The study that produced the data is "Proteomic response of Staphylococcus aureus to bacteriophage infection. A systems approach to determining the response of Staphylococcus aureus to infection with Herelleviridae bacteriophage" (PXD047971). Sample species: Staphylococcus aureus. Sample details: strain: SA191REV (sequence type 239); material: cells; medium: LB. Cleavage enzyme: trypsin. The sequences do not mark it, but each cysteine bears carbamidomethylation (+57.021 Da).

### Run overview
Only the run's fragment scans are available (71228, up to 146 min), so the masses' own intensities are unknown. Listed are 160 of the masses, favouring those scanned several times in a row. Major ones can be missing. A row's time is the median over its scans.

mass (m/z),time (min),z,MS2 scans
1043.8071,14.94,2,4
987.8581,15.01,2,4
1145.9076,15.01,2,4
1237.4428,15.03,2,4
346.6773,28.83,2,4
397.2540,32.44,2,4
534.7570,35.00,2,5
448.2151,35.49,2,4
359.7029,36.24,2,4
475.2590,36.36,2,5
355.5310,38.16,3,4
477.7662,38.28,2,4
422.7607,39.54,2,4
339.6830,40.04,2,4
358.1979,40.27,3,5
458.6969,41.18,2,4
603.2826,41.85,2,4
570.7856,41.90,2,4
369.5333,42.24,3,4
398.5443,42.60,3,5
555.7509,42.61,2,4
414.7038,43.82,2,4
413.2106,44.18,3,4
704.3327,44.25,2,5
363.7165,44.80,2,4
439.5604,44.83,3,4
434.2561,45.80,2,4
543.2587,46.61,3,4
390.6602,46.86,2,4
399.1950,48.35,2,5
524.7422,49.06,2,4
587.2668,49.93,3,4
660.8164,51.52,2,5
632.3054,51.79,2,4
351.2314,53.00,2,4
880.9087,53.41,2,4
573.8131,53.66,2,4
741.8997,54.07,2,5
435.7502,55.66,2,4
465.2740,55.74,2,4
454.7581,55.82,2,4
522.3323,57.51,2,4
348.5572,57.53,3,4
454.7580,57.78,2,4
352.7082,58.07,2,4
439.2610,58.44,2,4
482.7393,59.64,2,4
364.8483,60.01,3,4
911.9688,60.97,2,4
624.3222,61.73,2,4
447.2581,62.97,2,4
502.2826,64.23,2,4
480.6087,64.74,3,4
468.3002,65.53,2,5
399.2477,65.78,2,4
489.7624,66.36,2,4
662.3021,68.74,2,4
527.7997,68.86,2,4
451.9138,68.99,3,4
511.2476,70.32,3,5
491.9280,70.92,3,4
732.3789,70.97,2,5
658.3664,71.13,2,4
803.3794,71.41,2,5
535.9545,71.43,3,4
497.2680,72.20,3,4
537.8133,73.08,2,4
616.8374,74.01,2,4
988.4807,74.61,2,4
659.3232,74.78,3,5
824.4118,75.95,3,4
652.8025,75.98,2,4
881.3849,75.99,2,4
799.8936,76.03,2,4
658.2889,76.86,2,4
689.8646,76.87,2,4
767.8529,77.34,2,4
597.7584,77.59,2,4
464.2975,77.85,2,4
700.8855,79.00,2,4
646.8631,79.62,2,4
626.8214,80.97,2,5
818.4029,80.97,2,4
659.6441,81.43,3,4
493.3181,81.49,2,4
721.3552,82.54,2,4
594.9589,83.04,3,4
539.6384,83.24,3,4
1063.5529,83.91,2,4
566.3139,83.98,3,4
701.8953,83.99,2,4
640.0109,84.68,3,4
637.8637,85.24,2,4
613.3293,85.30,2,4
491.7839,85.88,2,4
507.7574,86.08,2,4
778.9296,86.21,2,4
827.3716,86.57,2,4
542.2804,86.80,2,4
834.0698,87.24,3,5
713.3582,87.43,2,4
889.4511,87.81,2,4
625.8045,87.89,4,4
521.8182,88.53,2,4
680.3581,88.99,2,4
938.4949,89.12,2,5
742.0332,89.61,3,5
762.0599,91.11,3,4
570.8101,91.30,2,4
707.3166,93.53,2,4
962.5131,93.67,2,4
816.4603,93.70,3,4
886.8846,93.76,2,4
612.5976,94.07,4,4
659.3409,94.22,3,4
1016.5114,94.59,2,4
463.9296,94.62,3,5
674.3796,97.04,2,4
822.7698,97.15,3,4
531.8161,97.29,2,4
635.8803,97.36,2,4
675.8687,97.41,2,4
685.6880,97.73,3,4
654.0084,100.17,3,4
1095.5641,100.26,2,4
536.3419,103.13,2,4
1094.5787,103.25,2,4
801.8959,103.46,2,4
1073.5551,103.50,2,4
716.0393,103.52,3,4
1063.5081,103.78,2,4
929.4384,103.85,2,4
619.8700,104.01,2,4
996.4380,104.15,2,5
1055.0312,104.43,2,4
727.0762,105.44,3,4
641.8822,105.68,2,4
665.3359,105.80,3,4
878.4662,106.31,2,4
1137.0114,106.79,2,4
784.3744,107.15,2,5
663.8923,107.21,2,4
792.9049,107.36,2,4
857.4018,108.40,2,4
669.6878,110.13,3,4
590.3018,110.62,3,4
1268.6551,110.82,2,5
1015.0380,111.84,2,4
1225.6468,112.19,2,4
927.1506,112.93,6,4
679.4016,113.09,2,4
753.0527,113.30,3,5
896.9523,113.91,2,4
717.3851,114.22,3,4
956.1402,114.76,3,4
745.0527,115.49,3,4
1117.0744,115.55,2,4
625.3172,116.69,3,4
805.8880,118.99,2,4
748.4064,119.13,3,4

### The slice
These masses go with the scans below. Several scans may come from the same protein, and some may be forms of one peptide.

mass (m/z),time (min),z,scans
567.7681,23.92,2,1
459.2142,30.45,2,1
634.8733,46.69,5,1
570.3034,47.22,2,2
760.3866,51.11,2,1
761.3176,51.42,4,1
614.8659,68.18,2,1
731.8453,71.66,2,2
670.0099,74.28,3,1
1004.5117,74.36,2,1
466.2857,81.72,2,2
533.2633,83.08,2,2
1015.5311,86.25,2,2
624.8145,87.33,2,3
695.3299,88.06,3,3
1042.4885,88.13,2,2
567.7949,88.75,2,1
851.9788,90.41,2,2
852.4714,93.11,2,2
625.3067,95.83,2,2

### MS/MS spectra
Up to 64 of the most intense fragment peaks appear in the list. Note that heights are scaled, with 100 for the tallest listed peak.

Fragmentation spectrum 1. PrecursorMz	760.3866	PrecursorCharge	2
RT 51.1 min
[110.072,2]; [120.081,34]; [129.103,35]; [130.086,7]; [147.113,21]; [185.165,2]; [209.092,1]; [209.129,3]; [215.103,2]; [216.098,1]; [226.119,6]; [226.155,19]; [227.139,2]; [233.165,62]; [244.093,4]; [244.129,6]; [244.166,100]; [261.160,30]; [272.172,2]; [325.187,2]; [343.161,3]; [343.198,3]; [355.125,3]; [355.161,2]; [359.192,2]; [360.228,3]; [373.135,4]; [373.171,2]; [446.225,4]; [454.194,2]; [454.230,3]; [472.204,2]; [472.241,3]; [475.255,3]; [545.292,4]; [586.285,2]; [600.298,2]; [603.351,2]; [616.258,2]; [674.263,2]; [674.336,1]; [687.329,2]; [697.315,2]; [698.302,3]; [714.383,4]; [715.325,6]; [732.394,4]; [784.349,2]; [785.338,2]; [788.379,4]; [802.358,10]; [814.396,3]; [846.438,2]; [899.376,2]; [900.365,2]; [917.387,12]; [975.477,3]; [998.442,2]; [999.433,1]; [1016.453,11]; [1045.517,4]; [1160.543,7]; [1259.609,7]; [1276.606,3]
Fragment assignments: [(120.081, "immonium F"), (129.103, "y1-H2O"), (130.086, "y1-NH3"), (147.113, "y1"), (215.103, "internal-VD"), (216.098, "internal-EN-CO"), (226.155, "y2-H2O"), (227.139, "y2-NH3"), (233.165, "a2"), (244.093, "internal-EN"), (244.129, "internal-DK"), (244.166, "y2"), (261.160, "b2"), (343.161, "internal-NEV"), (343.198, "internal-VDK"), (355.125, "internal-ENE-H2O"), (355.161, "internal-DKE-H2O"), (359.192, "y3"), (360.228, "b3"), (373.135, "internal-ENE"), (373.171, "internal-DKE"), (446.225, "y4"), (472.204, "internal-ENEV"), (472.241, "internal-VDKE"), (475.255, "b4"), (545.292, "y5"), (603.351, "b5"), (674.336, "y6"), (687.329, "b12 2+"), (714.383, "b6-H2O"), (732.394, "b6"), (788.379, "y7"), (846.438, "b7"), (975.477, "b8"), (1045.517, "y9"), (1160.543, "y10"), (1259.609, "y11"), (1276.606, "b11")]
Top candidate: FIVDKENEVSDPK 99%
Protein: Cell division protein FtsA (ftsA, P63764)

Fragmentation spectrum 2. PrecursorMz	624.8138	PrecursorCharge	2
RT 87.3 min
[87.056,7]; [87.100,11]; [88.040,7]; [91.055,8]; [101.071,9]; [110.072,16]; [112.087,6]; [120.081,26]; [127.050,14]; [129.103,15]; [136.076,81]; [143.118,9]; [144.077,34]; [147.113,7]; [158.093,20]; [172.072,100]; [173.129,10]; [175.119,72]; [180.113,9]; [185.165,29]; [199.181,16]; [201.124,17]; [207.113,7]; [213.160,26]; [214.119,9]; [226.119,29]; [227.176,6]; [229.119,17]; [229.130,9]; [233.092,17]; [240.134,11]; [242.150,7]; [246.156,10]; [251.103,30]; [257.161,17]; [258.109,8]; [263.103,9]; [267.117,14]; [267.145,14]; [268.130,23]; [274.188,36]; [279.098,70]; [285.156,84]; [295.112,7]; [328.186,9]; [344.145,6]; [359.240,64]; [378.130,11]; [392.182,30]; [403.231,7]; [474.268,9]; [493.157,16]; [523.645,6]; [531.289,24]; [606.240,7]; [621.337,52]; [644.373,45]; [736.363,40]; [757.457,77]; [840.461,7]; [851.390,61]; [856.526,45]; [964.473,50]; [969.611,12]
Fragment assignments: [(87.056, "a1"), (88.040, "immonium D"), (112.087, "immonium R-NH3"), (120.081, "immonium F"), (144.077, "a2"), (158.093, "y1-NH3"), (172.072, "b2"), (175.119, "y1"), (199.181, "internal-LI-CO"), (201.124, "internal-ID-CO"), (227.176, "internal-LI"), (229.119, "internal-ID"), (229.130, "y2-NH3"), (246.156, "y2"), (257.161, "a3"), (263.103, "internal-DF"), (267.145, "b3-H2O"), (268.130, "b3-NH3"), (285.156, "b3"), (344.145, "internal-IDD"), (359.240, "y3"), (378.130, "internal-DDF"), (474.268, "y4"), (493.157, "internal-DDFD"), (621.337, "y5"), (736.363, "y6"), (851.390, "y7"), (964.473, "y8")]
Top candidate: NGLIDDFDIAR 99%
Protein: Cell division protein FtsA (ftsA, P63764)

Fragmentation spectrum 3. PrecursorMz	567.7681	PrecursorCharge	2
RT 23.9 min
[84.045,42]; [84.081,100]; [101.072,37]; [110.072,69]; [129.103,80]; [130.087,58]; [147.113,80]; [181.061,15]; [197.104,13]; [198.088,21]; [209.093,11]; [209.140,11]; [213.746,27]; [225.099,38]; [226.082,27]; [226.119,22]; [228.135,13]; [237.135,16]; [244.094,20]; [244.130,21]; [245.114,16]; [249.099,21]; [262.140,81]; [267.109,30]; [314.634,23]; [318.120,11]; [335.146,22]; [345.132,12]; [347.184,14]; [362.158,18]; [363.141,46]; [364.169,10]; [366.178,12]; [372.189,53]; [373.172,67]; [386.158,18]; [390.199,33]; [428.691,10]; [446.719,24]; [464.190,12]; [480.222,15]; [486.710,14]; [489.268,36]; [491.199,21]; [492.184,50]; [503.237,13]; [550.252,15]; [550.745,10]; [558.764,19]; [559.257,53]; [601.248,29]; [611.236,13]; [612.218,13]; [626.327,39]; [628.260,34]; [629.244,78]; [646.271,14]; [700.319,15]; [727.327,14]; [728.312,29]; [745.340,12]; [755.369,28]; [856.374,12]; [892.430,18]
Fragment assignments: [(84.045, "immonium E-H2O"), (84.081, "immonium K-NH3"), (101.072, "a1"), (110.072, "immonium H"), (129.103, "y1-H2O"), (130.087, "y1-NH3"), (147.113, "y1"), (209.140, "internal-HV-CO"), (225.099, "b2-H2O"), (226.082, "b2-NH3"), (228.135, "internal-VQ"), (237.135, "internal-HV"), (244.094, "internal-QD"), (244.130, "y2-H2O"), (245.114, "y2-NH3"), (249.099, "internal-HE-H2O"), (262.140, "y2"), (267.109, "internal-HE"), (314.634, "b5-H2O 2+"), (362.158, "b3-H2O"), (363.141, "b3-NH3"), (364.169, "b6-H2O 2+"), (366.178, "internal-EHV"), (372.189, "y3-H2O"), (373.172, "b6 2+"), (390.199, "y3"), (428.691, "b7-NH3 2+"), (446.719, "y7 2+"), (480.222, "internal-HVQD"), (489.268, "y4"), (491.199, "b4-H2O"), (492.184, "b4-NH3"), (503.237, "internal-HEHV"), (558.764, "p-H2O 2+"), (559.257, "p-NH3 2+"), (626.327, "y5"), (628.260, "b5-H2O"), (629.244, "b5-NH3"), (646.271, "b5"), (727.327, "b6-H2O"), (728.312, "b6-NH3"), (745.340, "b6"), (755.369, "y6"), (856.374, "b7-NH3"), (892.430, "y7")]
Top candidate: QNHEHVQDK 99%
Protein: Cell division protein FtsA (ftsA, P63764)

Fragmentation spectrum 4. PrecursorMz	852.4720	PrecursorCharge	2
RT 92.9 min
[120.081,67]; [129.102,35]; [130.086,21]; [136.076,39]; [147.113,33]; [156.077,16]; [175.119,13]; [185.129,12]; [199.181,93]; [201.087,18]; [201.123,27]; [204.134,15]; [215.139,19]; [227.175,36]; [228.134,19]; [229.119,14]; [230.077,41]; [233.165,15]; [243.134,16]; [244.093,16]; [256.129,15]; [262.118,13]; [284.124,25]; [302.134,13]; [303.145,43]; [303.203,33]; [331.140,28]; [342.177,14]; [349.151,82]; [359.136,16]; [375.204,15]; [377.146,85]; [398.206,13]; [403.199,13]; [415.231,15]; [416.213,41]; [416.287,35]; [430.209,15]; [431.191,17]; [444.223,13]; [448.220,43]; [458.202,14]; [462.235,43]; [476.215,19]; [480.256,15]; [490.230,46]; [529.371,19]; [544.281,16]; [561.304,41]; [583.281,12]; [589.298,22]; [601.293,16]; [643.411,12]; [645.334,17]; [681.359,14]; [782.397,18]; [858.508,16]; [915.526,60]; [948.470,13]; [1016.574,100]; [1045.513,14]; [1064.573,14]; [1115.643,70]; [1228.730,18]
Fragment assignments: [(120.081, "immonium F"), (129.102, "y1-H2O"), (130.086, "y1-NH3"), (147.113, "y1"), (230.077, "internal-N(deam)GG"), (262.118, "internal-GGF"), (303.203, "y3"), (375.204, "internal-GGFI"), (377.146, "internal-N(deam)GGF"), (416.287, "y4"), (448.220, "a5"), (458.202, "b5-H2O"), (476.215, "b5"), (529.371, "y5"), (561.304, "a6"), (589.298, "b6"), (643.411, "y6"), (858.508, "y9"), (915.526, "y10"), (1016.574, "y11"), (1115.643, "y12"), (1228.730, "y13")]
Top candidate: VN(deam)GGFIVTGGSANLLGVK 95%
Protein: Cell division protein FtsA (ftsA, P63764)

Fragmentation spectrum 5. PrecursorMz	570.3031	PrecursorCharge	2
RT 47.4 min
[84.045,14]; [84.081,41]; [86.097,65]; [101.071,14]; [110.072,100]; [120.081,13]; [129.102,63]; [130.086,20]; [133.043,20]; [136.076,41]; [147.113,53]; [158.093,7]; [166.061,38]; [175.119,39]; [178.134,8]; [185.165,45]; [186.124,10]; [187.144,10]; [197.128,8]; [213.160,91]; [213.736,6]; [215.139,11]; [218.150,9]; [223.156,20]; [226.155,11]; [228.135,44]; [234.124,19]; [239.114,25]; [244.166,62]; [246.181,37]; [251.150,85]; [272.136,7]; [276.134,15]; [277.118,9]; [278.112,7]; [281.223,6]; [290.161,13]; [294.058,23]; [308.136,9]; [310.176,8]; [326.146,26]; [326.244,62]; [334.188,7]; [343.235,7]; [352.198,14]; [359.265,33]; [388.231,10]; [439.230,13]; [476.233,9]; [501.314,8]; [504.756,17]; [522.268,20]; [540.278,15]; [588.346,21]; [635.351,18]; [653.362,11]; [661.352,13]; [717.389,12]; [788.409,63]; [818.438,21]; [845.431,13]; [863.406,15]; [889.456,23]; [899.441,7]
Fragment assignments: [(84.045, "immonium Q-NH3"), (86.097, "immonium L/I"), (101.071, "immonium Q"), (110.072, "immonium H"), (158.093, "y1-NH3"), (175.119, "y1"), (223.156, "a2"), (251.150, "b2"), (334.188, "b3-H2O"), (352.198, "b3"), (504.756, "y9-H2O 2+"), (788.409, "y7"), (889.456, "y8")]
Top candidate: IHTPSQMGIR 90%
Protein: Cell division protein FtsA (ftsA, P63764)

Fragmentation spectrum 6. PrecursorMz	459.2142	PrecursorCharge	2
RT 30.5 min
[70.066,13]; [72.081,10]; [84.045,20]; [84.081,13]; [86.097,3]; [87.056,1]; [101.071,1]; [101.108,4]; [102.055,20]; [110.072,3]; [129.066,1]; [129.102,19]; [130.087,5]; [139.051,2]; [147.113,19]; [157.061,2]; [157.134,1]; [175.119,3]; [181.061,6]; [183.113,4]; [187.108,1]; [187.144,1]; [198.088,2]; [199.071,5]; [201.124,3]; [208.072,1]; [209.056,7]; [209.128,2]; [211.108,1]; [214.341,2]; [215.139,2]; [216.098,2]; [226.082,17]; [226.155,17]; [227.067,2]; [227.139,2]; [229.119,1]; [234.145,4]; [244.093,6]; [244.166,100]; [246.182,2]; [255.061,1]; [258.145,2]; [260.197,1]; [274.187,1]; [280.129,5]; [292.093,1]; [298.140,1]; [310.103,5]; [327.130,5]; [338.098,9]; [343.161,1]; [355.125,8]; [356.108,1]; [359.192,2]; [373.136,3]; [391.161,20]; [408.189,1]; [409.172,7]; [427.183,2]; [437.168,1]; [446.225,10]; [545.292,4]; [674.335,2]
Relative to scan 1, the neutral mass is about 602.34 Da lighter. Shared peaks include that scan's y1, y2, y3, y4, y5 and y6. Shifted by that mass: scan 1's b7 to 244.093 (b2 here), b8 to 373.136 (b3 here).
Fragment assignments: [(70.066, "immonium P"), (72.081, "immonium V"), (84.045, "immonium E-H2O"), (84.081, "immonium K-NH3"), (87.056, "immonium N"), (101.108, "immonium K"), (102.055, "a1"), (129.102, "y1-H2O"), (130.087, "y1-NH3"), (147.113, "y1"), (187.108, "internal-VS"), (201.124, "internal-EV-CO"), (211.108, "internal-EV-H2O"), (216.098, "a2"), (226.082, "b2-H2O"), (226.155, "y2-H2O"), (227.067, "b2-NH3"), (227.139, "y2-NH3"), (229.119, "internal-EV"), (244.093, "b2"), (244.166, "y2"), (343.161, "internal-NEV"), (355.125, "b3-H2O"), (356.108, "b3-NH3"), (359.192, "y3"), (373.136, "b3"), (446.225, "y4"), (545.292, "y5"), (674.335, "y6")]
Top candidate: ENEVSDPK 99%
Protein: Cell division protein FtsA (ftsA, P63764)

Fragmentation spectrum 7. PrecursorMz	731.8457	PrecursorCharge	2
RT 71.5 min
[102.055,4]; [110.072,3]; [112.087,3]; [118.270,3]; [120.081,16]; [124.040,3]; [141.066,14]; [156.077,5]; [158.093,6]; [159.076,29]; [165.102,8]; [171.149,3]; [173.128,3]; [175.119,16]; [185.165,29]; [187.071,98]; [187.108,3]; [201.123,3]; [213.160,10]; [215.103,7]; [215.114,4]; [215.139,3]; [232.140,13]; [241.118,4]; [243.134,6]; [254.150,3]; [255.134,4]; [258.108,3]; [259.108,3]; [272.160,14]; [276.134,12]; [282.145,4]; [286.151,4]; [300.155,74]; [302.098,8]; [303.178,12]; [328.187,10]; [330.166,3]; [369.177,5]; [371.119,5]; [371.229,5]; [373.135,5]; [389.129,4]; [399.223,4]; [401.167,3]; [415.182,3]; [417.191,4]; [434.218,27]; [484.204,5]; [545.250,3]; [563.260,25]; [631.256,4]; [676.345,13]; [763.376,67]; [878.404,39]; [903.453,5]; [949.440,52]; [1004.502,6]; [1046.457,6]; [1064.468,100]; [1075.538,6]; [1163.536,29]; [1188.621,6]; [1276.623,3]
Fragment assignments: [(102.055, "immonium E"), (112.087, "immonium R-NH3"), (158.093, "y1-NH3"), (159.076, "a2"), (173.128, "internal-SI-CO"), (175.119, "y1"), (185.165, "internal-LV-CO"), (187.071, "b2"), (187.108, "internal-VD-CO"), (201.123, "internal-SI"), (213.160, "internal-LV"), (215.103, "internal-VD"), (215.114, "y2-NH3"), (215.139, "internal-EL-CO"), (232.140, "y2"), (243.134, "internal-EL"), (272.160, "a3"), (282.145, "b3-H2O"), (286.151, "y3-NH3"), (300.155, "b3"), (302.098, "internal-DAD"), (303.178, "y3"), (328.187, "internal-LVD"), (330.166, "internal-SIE"), (371.229, "a4"), (389.129, "internal-DADS"), (399.223, "b4"), (401.167, "internal-VDAD"), (417.191, "y4-NH3"), (434.218, "y4"), (545.250, "y5-H2O"), (563.260, "y5"), (676.345, "y6"), (763.376, "y7"), (878.404, "y8"), (949.440, "y9"), (1046.457, "y10-H2O"), (1064.468, "y10"), (1163.536, "y11"), (1276.623, "y12")]
Top candidate: GELVDADSIEMAGR 99%
Protein: Cell division protein FtsA (ftsA, P63764)
Apparently also in the isolation window: FQLATGQLEETAR/2 at m/z 732.38, with b2 276.134, y8 903.453, y9 1004.502, y10 1075.538, y11 1188.621

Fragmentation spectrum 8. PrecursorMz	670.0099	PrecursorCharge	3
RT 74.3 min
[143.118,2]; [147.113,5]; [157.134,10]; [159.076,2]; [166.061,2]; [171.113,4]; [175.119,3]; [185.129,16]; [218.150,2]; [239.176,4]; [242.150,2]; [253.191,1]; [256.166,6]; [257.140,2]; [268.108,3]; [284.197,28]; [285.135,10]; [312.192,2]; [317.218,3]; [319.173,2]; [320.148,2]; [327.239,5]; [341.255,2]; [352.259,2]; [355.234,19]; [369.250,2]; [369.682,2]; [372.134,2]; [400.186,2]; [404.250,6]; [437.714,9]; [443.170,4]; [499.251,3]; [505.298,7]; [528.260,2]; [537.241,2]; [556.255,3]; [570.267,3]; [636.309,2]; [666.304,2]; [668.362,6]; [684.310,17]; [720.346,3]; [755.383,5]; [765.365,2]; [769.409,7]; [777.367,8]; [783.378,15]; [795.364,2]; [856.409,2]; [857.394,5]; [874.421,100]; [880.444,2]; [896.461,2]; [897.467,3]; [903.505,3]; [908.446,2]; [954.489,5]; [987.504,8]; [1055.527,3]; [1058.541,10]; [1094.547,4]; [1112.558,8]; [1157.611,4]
Fragment assignments: [(147.113, "y1"), (257.140, "a2"), (285.135, "b2"), (317.218, "y3"), (400.186, "internal-N(deam)GIN"), (404.250, "y4"), (505.298, "y5"), (570.267, "b5"), (666.304, "b6-H2O"), (668.362, "y6"), (684.310, "b6"), (755.383, "a7"), (765.365, "b7-H2O"), (769.409, "y7"), (783.378, "b7"), (880.444, "y8-NH3"), (896.461, "b8"), (897.467, "y8"), (954.489, "y9"), (1055.527, "y10"), (1112.558, "y11")]
Top candidate: FHN(deam)GINVIGTGQTYTSGIK 90%
Protein: Cell division protein FtsA (ftsA, P63764)

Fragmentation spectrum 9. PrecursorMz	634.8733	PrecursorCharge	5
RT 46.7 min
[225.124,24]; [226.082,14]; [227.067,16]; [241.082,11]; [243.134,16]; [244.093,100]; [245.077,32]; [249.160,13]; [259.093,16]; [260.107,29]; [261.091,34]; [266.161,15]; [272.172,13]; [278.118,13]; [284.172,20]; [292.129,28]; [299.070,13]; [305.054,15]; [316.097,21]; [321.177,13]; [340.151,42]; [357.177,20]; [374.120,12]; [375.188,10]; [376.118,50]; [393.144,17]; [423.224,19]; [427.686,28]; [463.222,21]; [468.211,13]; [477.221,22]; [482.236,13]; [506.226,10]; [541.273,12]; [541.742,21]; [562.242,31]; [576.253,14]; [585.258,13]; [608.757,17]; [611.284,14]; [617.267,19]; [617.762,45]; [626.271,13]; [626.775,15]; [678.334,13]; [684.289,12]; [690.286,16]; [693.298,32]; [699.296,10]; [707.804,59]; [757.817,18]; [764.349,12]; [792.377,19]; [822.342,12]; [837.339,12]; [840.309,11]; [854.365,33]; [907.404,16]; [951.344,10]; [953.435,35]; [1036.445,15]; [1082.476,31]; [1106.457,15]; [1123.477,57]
Fragment assignments: [(225.124, "internal-EI-H2O"), (226.082, "internal-EN-H2O"), (227.067, "internal-DE-H2O"), (241.082, "internal-EE-H2O"), (243.134, "internal-EI"), (244.093, "internal-EN"), (245.077, "internal-DE"), (259.093, "internal-EE"), (266.161, "y2-H2O"), (284.172, "y2"), (292.129, "internal-YQ"), (374.120, "internal-DEE"), (427.686, "b7 2+"), (468.211, "b8-H2O 2+"), (477.221, "b8 2+"), (482.236, "b4"), (541.273, "y4"), (541.742, "b9 2+"), (562.242, "y9 2+"), (576.253, "b10-H2O 2+"), (585.258, "b10 2+"), (611.284, "b5"), (617.267, "y10-H2O 2+"), (617.762, "y10-NH3 2+"), (626.271, "y10 2+"), (626.775, "b11-H2O 2+"), (678.334, "y5"), (684.289, "b12-H2O 2+"), (693.298, "b12 2+"), (699.296, "y11-NH3 2+"), (707.804, "y11 2+"), (757.817, "b13 2+"), (764.349, "y12 2+"), (792.377, "y6"), (822.342, "b14 2+"), (837.339, "b7-NH3"), (854.365, "b7"), (907.404, "y7"), (953.435, "b8"), (1036.445, "y8"), (1082.476, "b9"), (1106.457, "y9-NH3"), (1123.477, "y9")]
Top candidate: KDTHENEVESTDEEIYQSEDNHQEHK 99%
Protein: Cell division protein FtsA (ftsA, P63764)

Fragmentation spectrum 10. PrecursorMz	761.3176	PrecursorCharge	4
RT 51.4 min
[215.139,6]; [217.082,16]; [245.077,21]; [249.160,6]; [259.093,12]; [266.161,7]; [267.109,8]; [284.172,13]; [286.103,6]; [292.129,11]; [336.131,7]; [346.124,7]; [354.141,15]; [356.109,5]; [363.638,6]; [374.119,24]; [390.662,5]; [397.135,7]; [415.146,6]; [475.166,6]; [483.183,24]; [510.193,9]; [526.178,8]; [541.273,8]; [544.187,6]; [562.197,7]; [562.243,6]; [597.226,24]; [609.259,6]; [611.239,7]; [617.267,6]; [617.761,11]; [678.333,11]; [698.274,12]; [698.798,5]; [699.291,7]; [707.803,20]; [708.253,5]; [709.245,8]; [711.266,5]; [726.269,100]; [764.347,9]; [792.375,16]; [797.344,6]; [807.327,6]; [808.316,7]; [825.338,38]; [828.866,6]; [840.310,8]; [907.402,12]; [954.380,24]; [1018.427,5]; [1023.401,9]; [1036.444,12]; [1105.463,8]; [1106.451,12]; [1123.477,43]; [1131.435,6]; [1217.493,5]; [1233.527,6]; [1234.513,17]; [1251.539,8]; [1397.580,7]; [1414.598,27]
Against scan 9, the neutral mass is about 128.09 Da lighter. The peaks in common include scan 9's y5, y6, y7, y8, y9, y9 2+, y11 2+ and y12 2+. Shifted by that mass, divided by the ion's charge: that scan's b4 to 354.141 (b3 here), b5 to 483.183 (b4 here), b7 to 726.269 (b6 here), b7 2+ to 363.638 (b6 2+ here), b8 to 825.338 (b7 here).
Fragment assignments: [(217.082, "b2"), (245.077, "internal-DE"), (259.093, "internal-EE"), (266.161, "y2-H2O"), (267.109, "internal-HE"), (284.172, "y2"), (292.129, "internal-YQ"), (336.131, "b3-H2O"), (346.124, "internal-TDE"), (354.141, "b3"), (356.109, "internal-DEE-H2O"), (363.638, "b6 2+"), (374.119, "internal-DEE"), (475.166, "internal-TDEE"), (483.183, "b4"), (510.193, "internal-HENE"), (541.273, "y4"), (562.243, "y9 2+"), (597.226, "b5"), (617.267, "y10-H2O 2+"), (617.761, "y10-NH3 2+"), (678.333, "y5"), (698.274, "a6"), (698.798, "y11-H2O 2+"), (699.291, "y11-NH3 2+"), (707.803, "y11 2+"), (708.253, "b6-H2O"), (709.245, "b6-NH3"), (726.269, "b6"), (764.347, "y12 2+"), (792.375, "y6"), (797.344, "a7"), (807.327, "b7-H2O"), (808.316, "b7-NH3"), (825.338, "b7"), (828.866, "y13 2+"), (907.402, "y7"), (954.380, "b8"), (1018.427, "y8-H2O"), (1023.401, "b9-H2O"), (1036.444, "y8"), (1105.463, "y9-H2O"), (1106.451, "y9-NH3"), (1123.477, "y9"), (1233.527, "y10-H2O"), (1234.513, "y10-NH3"), (1251.539, "y10"), (1397.580, "y11-NH3"), (1414.598, "y11")]
Top candidate: DTHENEVESTDEEIYQSEDNHQEHK 99%
Protein: Cell division protein FtsA (ftsA, P63764)

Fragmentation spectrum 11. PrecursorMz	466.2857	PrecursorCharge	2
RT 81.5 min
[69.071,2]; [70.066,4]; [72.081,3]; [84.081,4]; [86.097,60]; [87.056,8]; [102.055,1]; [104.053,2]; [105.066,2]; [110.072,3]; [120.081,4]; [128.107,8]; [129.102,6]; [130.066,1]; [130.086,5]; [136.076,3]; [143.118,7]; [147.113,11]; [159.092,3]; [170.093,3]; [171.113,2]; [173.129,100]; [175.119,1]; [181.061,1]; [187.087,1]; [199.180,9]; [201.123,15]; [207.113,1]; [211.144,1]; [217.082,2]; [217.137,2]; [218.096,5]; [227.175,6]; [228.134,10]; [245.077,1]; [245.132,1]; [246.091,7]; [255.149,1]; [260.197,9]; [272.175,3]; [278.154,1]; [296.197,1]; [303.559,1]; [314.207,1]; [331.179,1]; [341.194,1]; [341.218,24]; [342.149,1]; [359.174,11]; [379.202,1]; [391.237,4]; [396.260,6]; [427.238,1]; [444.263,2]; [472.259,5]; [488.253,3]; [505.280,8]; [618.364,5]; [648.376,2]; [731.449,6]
Fragment assignments: [(84.081, "immonium K-NH3"), (86.097, "immonium L/I"), (87.056, "immonium N"), (104.053, "immonium M"), (129.102, "y1-H2O"), (130.086, "y1-NH3"), (147.113, "y1"), (173.129, "a2"), (199.180, "internal-IL-CO"), (201.123, "b2"), (217.137, "internal-MI-CO"), (218.096, "internal-NM-CO"), (227.175, "internal-IL"), (228.134, "internal-IN"), (245.132, "internal-MI"), (246.091, "internal-NM"), (260.197, "y2"), (296.197, "b3-H2O"), (314.207, "b3"), (341.218, "internal-LIN"), (359.174, "internal-INM"), (391.237, "y3"), (472.259, "internal-LINM"), (488.253, "y4-NH3"), (505.280, "y4"), (618.364, "y5"), (731.449, "y6")]
Top candidate: SILINMIK 99%
Protein: Cell division protein FtsA (ftsA, P63764)

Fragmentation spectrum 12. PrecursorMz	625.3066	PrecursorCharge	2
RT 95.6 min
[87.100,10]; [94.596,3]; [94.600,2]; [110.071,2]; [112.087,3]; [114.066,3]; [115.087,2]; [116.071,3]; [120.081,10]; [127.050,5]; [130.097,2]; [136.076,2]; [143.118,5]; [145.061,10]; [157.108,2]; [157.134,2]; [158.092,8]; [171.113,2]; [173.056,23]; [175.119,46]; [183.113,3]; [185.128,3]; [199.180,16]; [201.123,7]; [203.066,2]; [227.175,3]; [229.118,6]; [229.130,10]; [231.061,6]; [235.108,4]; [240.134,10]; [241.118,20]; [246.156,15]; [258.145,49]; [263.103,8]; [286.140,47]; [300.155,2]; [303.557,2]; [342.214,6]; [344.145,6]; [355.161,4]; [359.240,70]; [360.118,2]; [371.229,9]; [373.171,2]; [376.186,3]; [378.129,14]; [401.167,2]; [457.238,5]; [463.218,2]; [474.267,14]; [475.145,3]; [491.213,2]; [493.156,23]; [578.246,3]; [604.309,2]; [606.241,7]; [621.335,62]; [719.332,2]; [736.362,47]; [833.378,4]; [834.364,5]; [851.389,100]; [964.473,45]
Compared with scan 2, the neutral mass is about 0.99 Da heavier. Recurring here: scan 2's y1, y2, y3, y4, y5, y6, y7 and y8. Moved by the same mass: that scan's b2 to 173.056, b3 to 286.140.
Fragment assignments: [(112.087, "immonium R-NH3"), (120.081, "immonium F"), (143.118, "internal-GL-CO"), (145.061, "a2"), (157.108, "y1-H2O"), (157.134, "internal-IA-CO"), (158.092, "y1-NH3"), (171.113, "internal-GL"), (173.056, "b2"), (175.119, "y1"), (185.128, "internal-IA"), (199.180, "internal-LI-CO"), (201.123, "internal-ID-CO"), (203.066, "internal-DD-CO"), (227.175, "internal-LI"), (229.118, "internal-ID"), (229.130, "y2-NH3"), (231.061, "internal-DD"), (235.108, "internal-DF-CO"), (246.156, "y2"), (258.145, "a3"), (263.103, "internal-DF"), (286.140, "b3"), (300.155, "internal-DIA"), (342.214, "y3-NH3"), (344.145, "internal-IDD"), (359.240, "y3"), (376.186, "internal-FDI"), (378.129, "internal-DDF"), (457.238, "y4-NH3"), (474.267, "y4"), (491.213, "internal-IDDF"), (493.156, "internal-DDFD"), (604.309, "y5-NH3"), (621.335, "y5"), (719.332, "y6-NH3"), (736.362, "y6"), (833.378, "y7-H2O"), (834.364, "y7-NH3"), (851.389, "y7"), (964.473, "y8")]
Top candidate: N(deam)GLIDDFDIAR 99%
Protein: Cell division protein FtsA (ftsA, P63764)

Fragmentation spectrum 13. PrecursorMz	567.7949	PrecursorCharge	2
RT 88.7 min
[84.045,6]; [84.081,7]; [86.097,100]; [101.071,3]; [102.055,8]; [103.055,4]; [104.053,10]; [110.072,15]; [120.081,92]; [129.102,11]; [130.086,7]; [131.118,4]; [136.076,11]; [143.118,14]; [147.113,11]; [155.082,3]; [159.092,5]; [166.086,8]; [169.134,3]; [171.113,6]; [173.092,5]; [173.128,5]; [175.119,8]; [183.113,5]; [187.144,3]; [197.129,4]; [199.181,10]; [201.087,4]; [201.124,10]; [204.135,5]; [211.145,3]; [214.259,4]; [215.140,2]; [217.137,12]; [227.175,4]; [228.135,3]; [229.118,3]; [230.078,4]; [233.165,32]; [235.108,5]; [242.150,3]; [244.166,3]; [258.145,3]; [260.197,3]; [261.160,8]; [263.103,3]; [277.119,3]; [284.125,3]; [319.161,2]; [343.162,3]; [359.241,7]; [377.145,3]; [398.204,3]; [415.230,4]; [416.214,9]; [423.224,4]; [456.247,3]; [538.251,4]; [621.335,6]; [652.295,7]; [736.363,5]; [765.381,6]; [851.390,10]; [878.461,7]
Compared with scan 2, the neutral mass is about 114.04 Da lighter. Recurring here: scan 2's y1, y3, y5, y6 and y7. Shifted by that mass: that scan's b3 to 171.113 (b2 here).
Fragment assignments: [(86.097, "immonium L/I"), (120.081, "immonium F"), (143.118, "a2"), (171.113, "b2"), (175.119, "y1"), (199.181, "internal-LI-CO"), (201.124, "internal-ID-CO"), (227.175, "internal-LI"), (229.118, "internal-ID"), (235.108, "internal-DF-CO"), (263.103, "internal-DF"), (359.241, "y3"), (621.335, "y5"), (736.363, "y6"), (851.390, "y7")]
Top candidate: GLIDDFDIAR 75%
Protein: Cell division protein FtsA (ftsA, P63764), if the peptide is right

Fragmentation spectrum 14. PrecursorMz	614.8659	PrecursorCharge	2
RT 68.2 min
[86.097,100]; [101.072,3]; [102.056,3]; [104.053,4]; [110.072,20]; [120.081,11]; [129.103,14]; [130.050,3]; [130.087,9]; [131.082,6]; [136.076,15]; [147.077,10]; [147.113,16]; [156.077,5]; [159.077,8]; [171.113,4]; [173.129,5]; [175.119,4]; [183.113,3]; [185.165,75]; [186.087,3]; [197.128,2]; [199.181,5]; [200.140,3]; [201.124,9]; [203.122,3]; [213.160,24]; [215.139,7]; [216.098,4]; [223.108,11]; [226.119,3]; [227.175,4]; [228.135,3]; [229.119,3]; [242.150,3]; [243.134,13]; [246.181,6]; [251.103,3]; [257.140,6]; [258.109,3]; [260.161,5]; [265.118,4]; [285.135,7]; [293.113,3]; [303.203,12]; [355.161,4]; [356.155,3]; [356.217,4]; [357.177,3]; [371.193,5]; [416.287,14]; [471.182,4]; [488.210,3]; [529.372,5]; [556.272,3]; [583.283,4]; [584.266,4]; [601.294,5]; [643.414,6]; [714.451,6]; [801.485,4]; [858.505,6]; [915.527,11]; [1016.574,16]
Against scan 4, this peptide measures about 475.21 Da lighter. Shared peaks include scan 4's y1, y3, y4, y5, y6, y9, y10 and y11.
Fragment assignments: [(86.097, "immonium L/I"), (129.103, "y1-H2O"), (130.087, "y1-NH3"), (131.082, "internal-TG-CO"), (147.113, "y1"), (159.077, "internal-TG"), (171.113, "internal-LG"), (173.129, "internal-VT-CO"), (183.113, "internal-VT-H2O"), (185.165, "a2"), (186.087, "internal-AN"), (199.181, "internal-LL-CO"), (200.140, "internal-NL-CO"), (201.124, "internal-VT"), (213.160, "b2"), (216.098, "internal-TGG"), (227.175, "internal-LL"), (228.135, "internal-NL"), (246.181, "y2"), (303.203, "y3"), (416.287, "y4"), (529.372, "y5"), (643.414, "y6"), (714.451, "y7"), (801.485, "y8"), (858.505, "y9"), (915.527, "y10"), (1016.574, "y11")]
Top candidate: IVTGGSANLLGVK 99%
Protein: Cell division protein FtsA (ftsA, P63764)

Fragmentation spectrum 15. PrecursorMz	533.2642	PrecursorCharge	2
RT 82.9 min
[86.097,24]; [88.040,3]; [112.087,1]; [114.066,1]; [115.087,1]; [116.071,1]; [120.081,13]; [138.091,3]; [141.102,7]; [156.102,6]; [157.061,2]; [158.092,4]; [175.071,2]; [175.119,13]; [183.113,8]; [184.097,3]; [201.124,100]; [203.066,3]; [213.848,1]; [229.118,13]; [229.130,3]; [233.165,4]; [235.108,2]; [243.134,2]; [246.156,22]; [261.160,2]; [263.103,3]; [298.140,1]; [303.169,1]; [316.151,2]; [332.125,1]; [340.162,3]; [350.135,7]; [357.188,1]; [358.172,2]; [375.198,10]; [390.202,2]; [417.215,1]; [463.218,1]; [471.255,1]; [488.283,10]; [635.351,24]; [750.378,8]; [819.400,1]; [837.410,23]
Fragment assignments: [(86.097, "immonium L/I"), (88.040, "a1"), (112.087, "immonium R-NH3"), (120.081, "immonium F"), (158.092, "y1-NH3"), (175.071, "internal-SD-CO"), (175.119, "y1"), (201.124, "a2"), (203.066, "internal-SD"), (229.118, "b2"), (229.130, "y2-NH3"), (233.165, "internal-FI-CO"), (235.108, "internal-DF-CO"), (243.134, "internal-IE"), (246.156, "y2"), (261.160, "internal-FI"), (263.103, "internal-DF"), (298.140, "b3-H2O"), (316.151, "b3"), (332.125, "internal-SDF-H2O"), (350.135, "internal-SDF"), (357.188, "y3-H2O"), (358.172, "y3-NH3"), (375.198, "y3"), (390.202, "internal-FIE"), (463.218, "internal-LSDF"), (471.255, "y4-NH3"), (488.283, "y4"), (635.351, "y5"), (750.378, "y6"), (819.400, "y7-H2O"), (837.410, "y7")]
Top candidate: DLSDFIEAR 99%
Protein: Cell division protein FtsA (ftsA, P63764)

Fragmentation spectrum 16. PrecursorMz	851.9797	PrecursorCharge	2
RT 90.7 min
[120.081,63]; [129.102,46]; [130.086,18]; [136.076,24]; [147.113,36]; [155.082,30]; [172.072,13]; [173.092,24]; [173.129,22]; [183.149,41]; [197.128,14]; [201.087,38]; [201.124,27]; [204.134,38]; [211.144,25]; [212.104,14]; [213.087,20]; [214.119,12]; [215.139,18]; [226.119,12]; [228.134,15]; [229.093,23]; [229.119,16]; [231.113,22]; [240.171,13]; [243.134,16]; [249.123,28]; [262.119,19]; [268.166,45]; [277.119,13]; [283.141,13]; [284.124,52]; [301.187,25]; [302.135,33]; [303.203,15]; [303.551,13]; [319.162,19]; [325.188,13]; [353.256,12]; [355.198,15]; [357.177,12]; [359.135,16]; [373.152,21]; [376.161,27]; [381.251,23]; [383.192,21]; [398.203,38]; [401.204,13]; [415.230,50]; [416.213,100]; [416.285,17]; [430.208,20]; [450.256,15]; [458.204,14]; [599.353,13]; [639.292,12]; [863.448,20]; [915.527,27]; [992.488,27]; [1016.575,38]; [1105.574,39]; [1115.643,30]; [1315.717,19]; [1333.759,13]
Compared with scan 4, the neutral mass is about 0.98 Da lighter. Shared peaks include scan 4's y1, y3, y4, y10, y11 and y12.
Fragment assignments: [(120.081, "immonium F"), (129.102, "y1-H2O"), (130.086, "y1-NH3"), (147.113, "y1"), (214.119, "b2"), (303.203, "y3"), (416.285, "y4"), (458.204, "b5-NH3"), (915.527, "y10"), (1016.575, "y11"), (1115.643, "y12")]
Top candidate: VNGGFIVTGGSANLLGVK 90%
Protein: Cell division protein FtsA (ftsA, P63764)

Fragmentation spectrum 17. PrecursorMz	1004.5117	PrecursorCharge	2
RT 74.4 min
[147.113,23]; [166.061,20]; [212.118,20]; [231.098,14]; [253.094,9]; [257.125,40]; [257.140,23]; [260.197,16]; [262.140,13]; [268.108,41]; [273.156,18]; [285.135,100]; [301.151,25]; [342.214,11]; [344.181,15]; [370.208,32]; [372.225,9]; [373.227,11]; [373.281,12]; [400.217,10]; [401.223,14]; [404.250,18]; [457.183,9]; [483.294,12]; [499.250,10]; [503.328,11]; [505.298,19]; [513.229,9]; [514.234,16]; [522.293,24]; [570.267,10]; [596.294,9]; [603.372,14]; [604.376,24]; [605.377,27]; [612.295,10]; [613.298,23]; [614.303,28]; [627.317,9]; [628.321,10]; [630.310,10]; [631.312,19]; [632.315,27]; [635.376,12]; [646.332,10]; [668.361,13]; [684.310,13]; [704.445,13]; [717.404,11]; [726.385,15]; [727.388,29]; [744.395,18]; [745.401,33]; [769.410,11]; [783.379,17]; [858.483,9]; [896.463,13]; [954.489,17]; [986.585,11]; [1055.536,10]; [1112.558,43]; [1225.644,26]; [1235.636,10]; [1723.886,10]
Same neutral mass as scan 8, in a different charge state and at about the same time. The peaks in common include that scan's y1, y4, y5, y6, y7, y9, y10 and y11.
Fragment assignments: [(147.113, "y1"), (257.140, "a2"), (260.197, "y2"), (285.135, "b2"), (404.250, "y4"), (457.183, "b4"), (505.298, "y5"), (570.267, "b5"), (668.361, "y6"), (684.310, "b6"), (769.410, "y7"), (783.379, "b7"), (896.463, "b8"), (954.489, "y9"), (1055.536, "y10"), (1112.558, "y11"), (1225.644, "y12"), (1723.886, "y17")]
Top candidate: FHN(deam)GINVIGTGQTYTSGIK 95%
Protein: Cell division protein FtsA (ftsA, P63764)

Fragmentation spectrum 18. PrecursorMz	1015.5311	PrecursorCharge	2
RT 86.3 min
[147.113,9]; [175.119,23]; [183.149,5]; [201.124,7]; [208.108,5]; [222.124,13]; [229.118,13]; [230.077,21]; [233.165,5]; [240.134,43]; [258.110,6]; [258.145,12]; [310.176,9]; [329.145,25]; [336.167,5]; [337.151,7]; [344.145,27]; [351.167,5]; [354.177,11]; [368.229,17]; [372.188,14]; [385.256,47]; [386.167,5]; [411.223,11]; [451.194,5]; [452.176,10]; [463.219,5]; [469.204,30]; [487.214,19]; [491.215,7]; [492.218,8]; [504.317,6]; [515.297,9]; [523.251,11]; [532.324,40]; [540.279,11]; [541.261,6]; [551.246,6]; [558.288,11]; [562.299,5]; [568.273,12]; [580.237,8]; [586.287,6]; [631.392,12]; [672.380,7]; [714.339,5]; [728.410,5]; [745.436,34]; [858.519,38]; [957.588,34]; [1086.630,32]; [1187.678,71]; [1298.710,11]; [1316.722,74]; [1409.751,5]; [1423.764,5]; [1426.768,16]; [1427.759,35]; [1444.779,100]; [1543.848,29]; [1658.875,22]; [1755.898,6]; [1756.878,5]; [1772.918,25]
Fragment assignments: [(175.119, "y1"), (201.124, "internal-EV-CO"), (229.118, "internal-EV"), (230.077, "internal-ND"), (240.134, "b2-H2O"), (258.110, "internal-QE"), (258.145, "b2"), (329.145, "internal-NDV"), (354.177, "b3-H2O"), (368.229, "y3-NH3"), (372.188, "b3"), (385.256, "y3"), (469.204, "b4-H2O"), (487.214, "b4"), (515.297, "y4-NH3"), (532.324, "y4"), (558.288, "a5"), (568.273, "b5-H2O"), (586.287, "b5"), (631.392, "y5"), (714.339, "b6"), (728.410, "y6-NH3"), (745.436, "y6"), (858.519, "y7"), (957.588, "y8"), (1086.630, "y9"), (1187.678, "y10"), (1298.710, "y11-H2O"), (1316.722, "y11"), (1426.768, "y12-H2O"), (1427.759, "y12-NH3"), (1444.779, "y12"), (1543.848, "y13"), (1658.875, "y14"), (1755.898, "y15-NH3"), (1772.918, "y15")]
Top candidate: EKNDVQETEVINVFPIR 99%
Protein: Cell division protein FtsA (ftsA, P63764)

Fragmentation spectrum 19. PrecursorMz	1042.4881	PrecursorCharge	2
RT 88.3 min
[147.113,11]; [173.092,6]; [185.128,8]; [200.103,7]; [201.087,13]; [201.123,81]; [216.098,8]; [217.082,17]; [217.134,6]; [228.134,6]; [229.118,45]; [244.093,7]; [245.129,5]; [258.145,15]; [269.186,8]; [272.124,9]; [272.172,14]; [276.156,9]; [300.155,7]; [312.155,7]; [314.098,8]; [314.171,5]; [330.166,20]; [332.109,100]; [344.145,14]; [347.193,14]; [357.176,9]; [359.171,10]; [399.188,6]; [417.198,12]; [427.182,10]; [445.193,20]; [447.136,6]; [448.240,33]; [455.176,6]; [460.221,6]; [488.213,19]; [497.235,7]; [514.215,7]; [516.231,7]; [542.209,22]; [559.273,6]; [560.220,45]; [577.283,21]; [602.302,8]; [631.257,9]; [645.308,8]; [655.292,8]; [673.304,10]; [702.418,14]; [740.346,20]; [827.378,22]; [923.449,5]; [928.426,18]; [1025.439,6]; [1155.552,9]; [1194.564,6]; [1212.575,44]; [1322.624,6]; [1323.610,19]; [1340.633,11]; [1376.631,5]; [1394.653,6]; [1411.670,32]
Fragment assignments: [(147.113, "y1"), (173.092, "internal-TA"), (185.128, "internal-IA"), (200.103, "internal-AQ"), (201.087, "internal-AE"), (201.123, "a2"), (216.098, "internal-NT"), (217.082, "internal-TD"), (228.134, "internal-LN"), (229.118, "b2"), (258.145, "y2-H2O"), (276.156, "y2"), (300.155, "internal-DIA"), (312.155, "b3-H2O"), (314.098, "internal-TDD-H2O"), (330.166, "b3"), (332.109, "internal-TDD"), (344.145, "internal-DDI"), (347.193, "y3"), (417.198, "a4"), (427.182, "b4-H2O"), (445.193, "b4"), (448.240, "y4"), (542.209, "b5-H2O"), (559.273, "y5-H2O"), (560.220, "b5"), (577.283, "y5"), (645.308, "a6"), (655.292, "b6-H2O"), (673.304, "b6"), (740.346, "y6"), (827.378, "y7"), (928.426, "y8"), (1025.439, "y9-NH3"), (1155.552, "y10"), (1194.564, "y11-H2O"), (1212.575, "y11"), (1322.624, "y12-H2O"), (1323.610, "y12-NH3"), (1340.633, "y12"), (1394.653, "y13-NH3"), (1411.670, "y13")]
Top candidate: DITDDIAQGLNTSYETAEK 99%
Protein: Cell division protein FtsA (ftsA, P63764)

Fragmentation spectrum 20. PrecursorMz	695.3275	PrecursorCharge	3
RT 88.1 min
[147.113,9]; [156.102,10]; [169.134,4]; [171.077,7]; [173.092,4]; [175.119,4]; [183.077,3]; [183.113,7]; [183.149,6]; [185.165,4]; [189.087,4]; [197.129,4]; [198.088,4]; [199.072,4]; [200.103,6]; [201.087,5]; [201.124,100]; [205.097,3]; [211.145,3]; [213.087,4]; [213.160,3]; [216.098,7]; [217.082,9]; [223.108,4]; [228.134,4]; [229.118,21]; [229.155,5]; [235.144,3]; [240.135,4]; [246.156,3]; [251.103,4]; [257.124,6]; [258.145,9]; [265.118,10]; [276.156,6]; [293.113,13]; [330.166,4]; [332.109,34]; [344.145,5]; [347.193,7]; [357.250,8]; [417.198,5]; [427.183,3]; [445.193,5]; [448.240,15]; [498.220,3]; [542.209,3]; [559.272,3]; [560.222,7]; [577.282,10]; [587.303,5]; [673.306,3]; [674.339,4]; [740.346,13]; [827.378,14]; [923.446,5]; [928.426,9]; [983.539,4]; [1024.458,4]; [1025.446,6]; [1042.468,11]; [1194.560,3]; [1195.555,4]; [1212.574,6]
The same neutral mass as scan 19, in a different charge state and at about the same time. The peaks in common include that scan's y2, y3, y4, y5, y6, y7, y8 and y11.
Fragment assignments: [(147.113, "y1"), (171.077, "internal-TS-H2O"), (173.092, "internal-TA"), (183.077, "internal-AE-H2O"), (189.087, "internal-TS"), (198.088, "internal-NT-H2O"), (199.072, "internal-TD-H2O"), (200.103, "internal-AQ"), (201.087, "internal-AE"), (201.124, "a2"), (216.098, "internal-NT"), (217.082, "internal-TD"), (223.108, "internal-SY-CO"), (228.134, "internal-LN"), (229.118, "b2"), (251.103, "internal-SY"), (257.124, "internal-AQG"), (258.145, "y2-H2O"), (265.118, "internal-YE-CO"), (276.156, "y2"), (293.113, "internal-YE"), (330.166, "b3"), (332.109, "internal-TDD"), (344.145, "internal-DDI"), (347.193, "y3"), (417.198, "a4"), (427.183, "b4-H2O"), (445.193, "b4"), (448.240, "y4"), (542.209, "b5-H2O"), (559.272, "y5-H2O"), (560.222, "b5"), (577.282, "y5"), (673.306, "b6"), (740.346, "y6"), (827.378, "y7"), (928.426, "y8"), (1024.458, "y9-H2O"), (1025.446, "y9-NH3"), (1042.468, "y9"), (1194.560, "y11-H2O"), (1195.555, "y11-NH3"), (1212.574, "y11")]
Top candidate: DITDDIAQGLNTSYETAEK 99%
Protein: Cell division protein FtsA (ftsA, P63764)

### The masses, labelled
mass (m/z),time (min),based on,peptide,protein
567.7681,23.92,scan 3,QNHEHVQDK,ftsA
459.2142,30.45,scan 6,ENEVSDPK,ftsA
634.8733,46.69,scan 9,KDTHENEVESTDEEIYQSEDNHQEHK,ftsA
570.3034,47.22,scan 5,IHTPSQMGIR,ftsA
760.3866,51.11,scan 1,FIVDKENEVSDPK,ftsA
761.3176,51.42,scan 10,DTHENEVESTDEEIYQSEDNHQEHK,ftsA
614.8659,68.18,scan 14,IVTGGSANLLGVK,ftsA
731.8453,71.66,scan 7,GELVDADSIEMAGR,ftsA
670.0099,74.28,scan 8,FHN(deam)GINVIGTGQTYTSGIK,ftsA
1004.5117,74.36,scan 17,FHN(deam)GINVIGTGQTYTSGIK,ftsA
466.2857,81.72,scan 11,SILINMIK,ftsA
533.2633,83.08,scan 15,DLSDFIEAR,ftsA
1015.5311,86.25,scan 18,EKNDVQETEVINVFPIR,ftsA
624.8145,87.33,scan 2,NGLIDDFDIAR,ftsA
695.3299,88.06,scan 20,DITDDIAQGLNTSYETAEK,ftsA
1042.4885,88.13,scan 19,DITDDIAQGLNTSYETAEK,ftsA
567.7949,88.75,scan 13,GLIDDFDIAR (uncertain),"ftsA, if the peptide is right"
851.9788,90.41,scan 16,VNGGFIVTGGSANLLGVK,ftsA
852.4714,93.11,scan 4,VN(deam)GGFIVTGGSANLLGVK,ftsA
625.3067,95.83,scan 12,N(deam)GLIDDFDIAR,ftsA

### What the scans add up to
- Scans 1, 2, 3, 4, 5, 6, 7, 8, 9, 10, 11, 12, 14, 15, 16, 17, 18, 19 and 20: 15 peptides of Cell division protein FtsA (ftsA, P63764). These scans cover residues 24-53, 114-143, 163-170, 220-252, 288-296, 316-333, 346-355 and 418-452 of its 470 residues. Scan 13 may belong here too.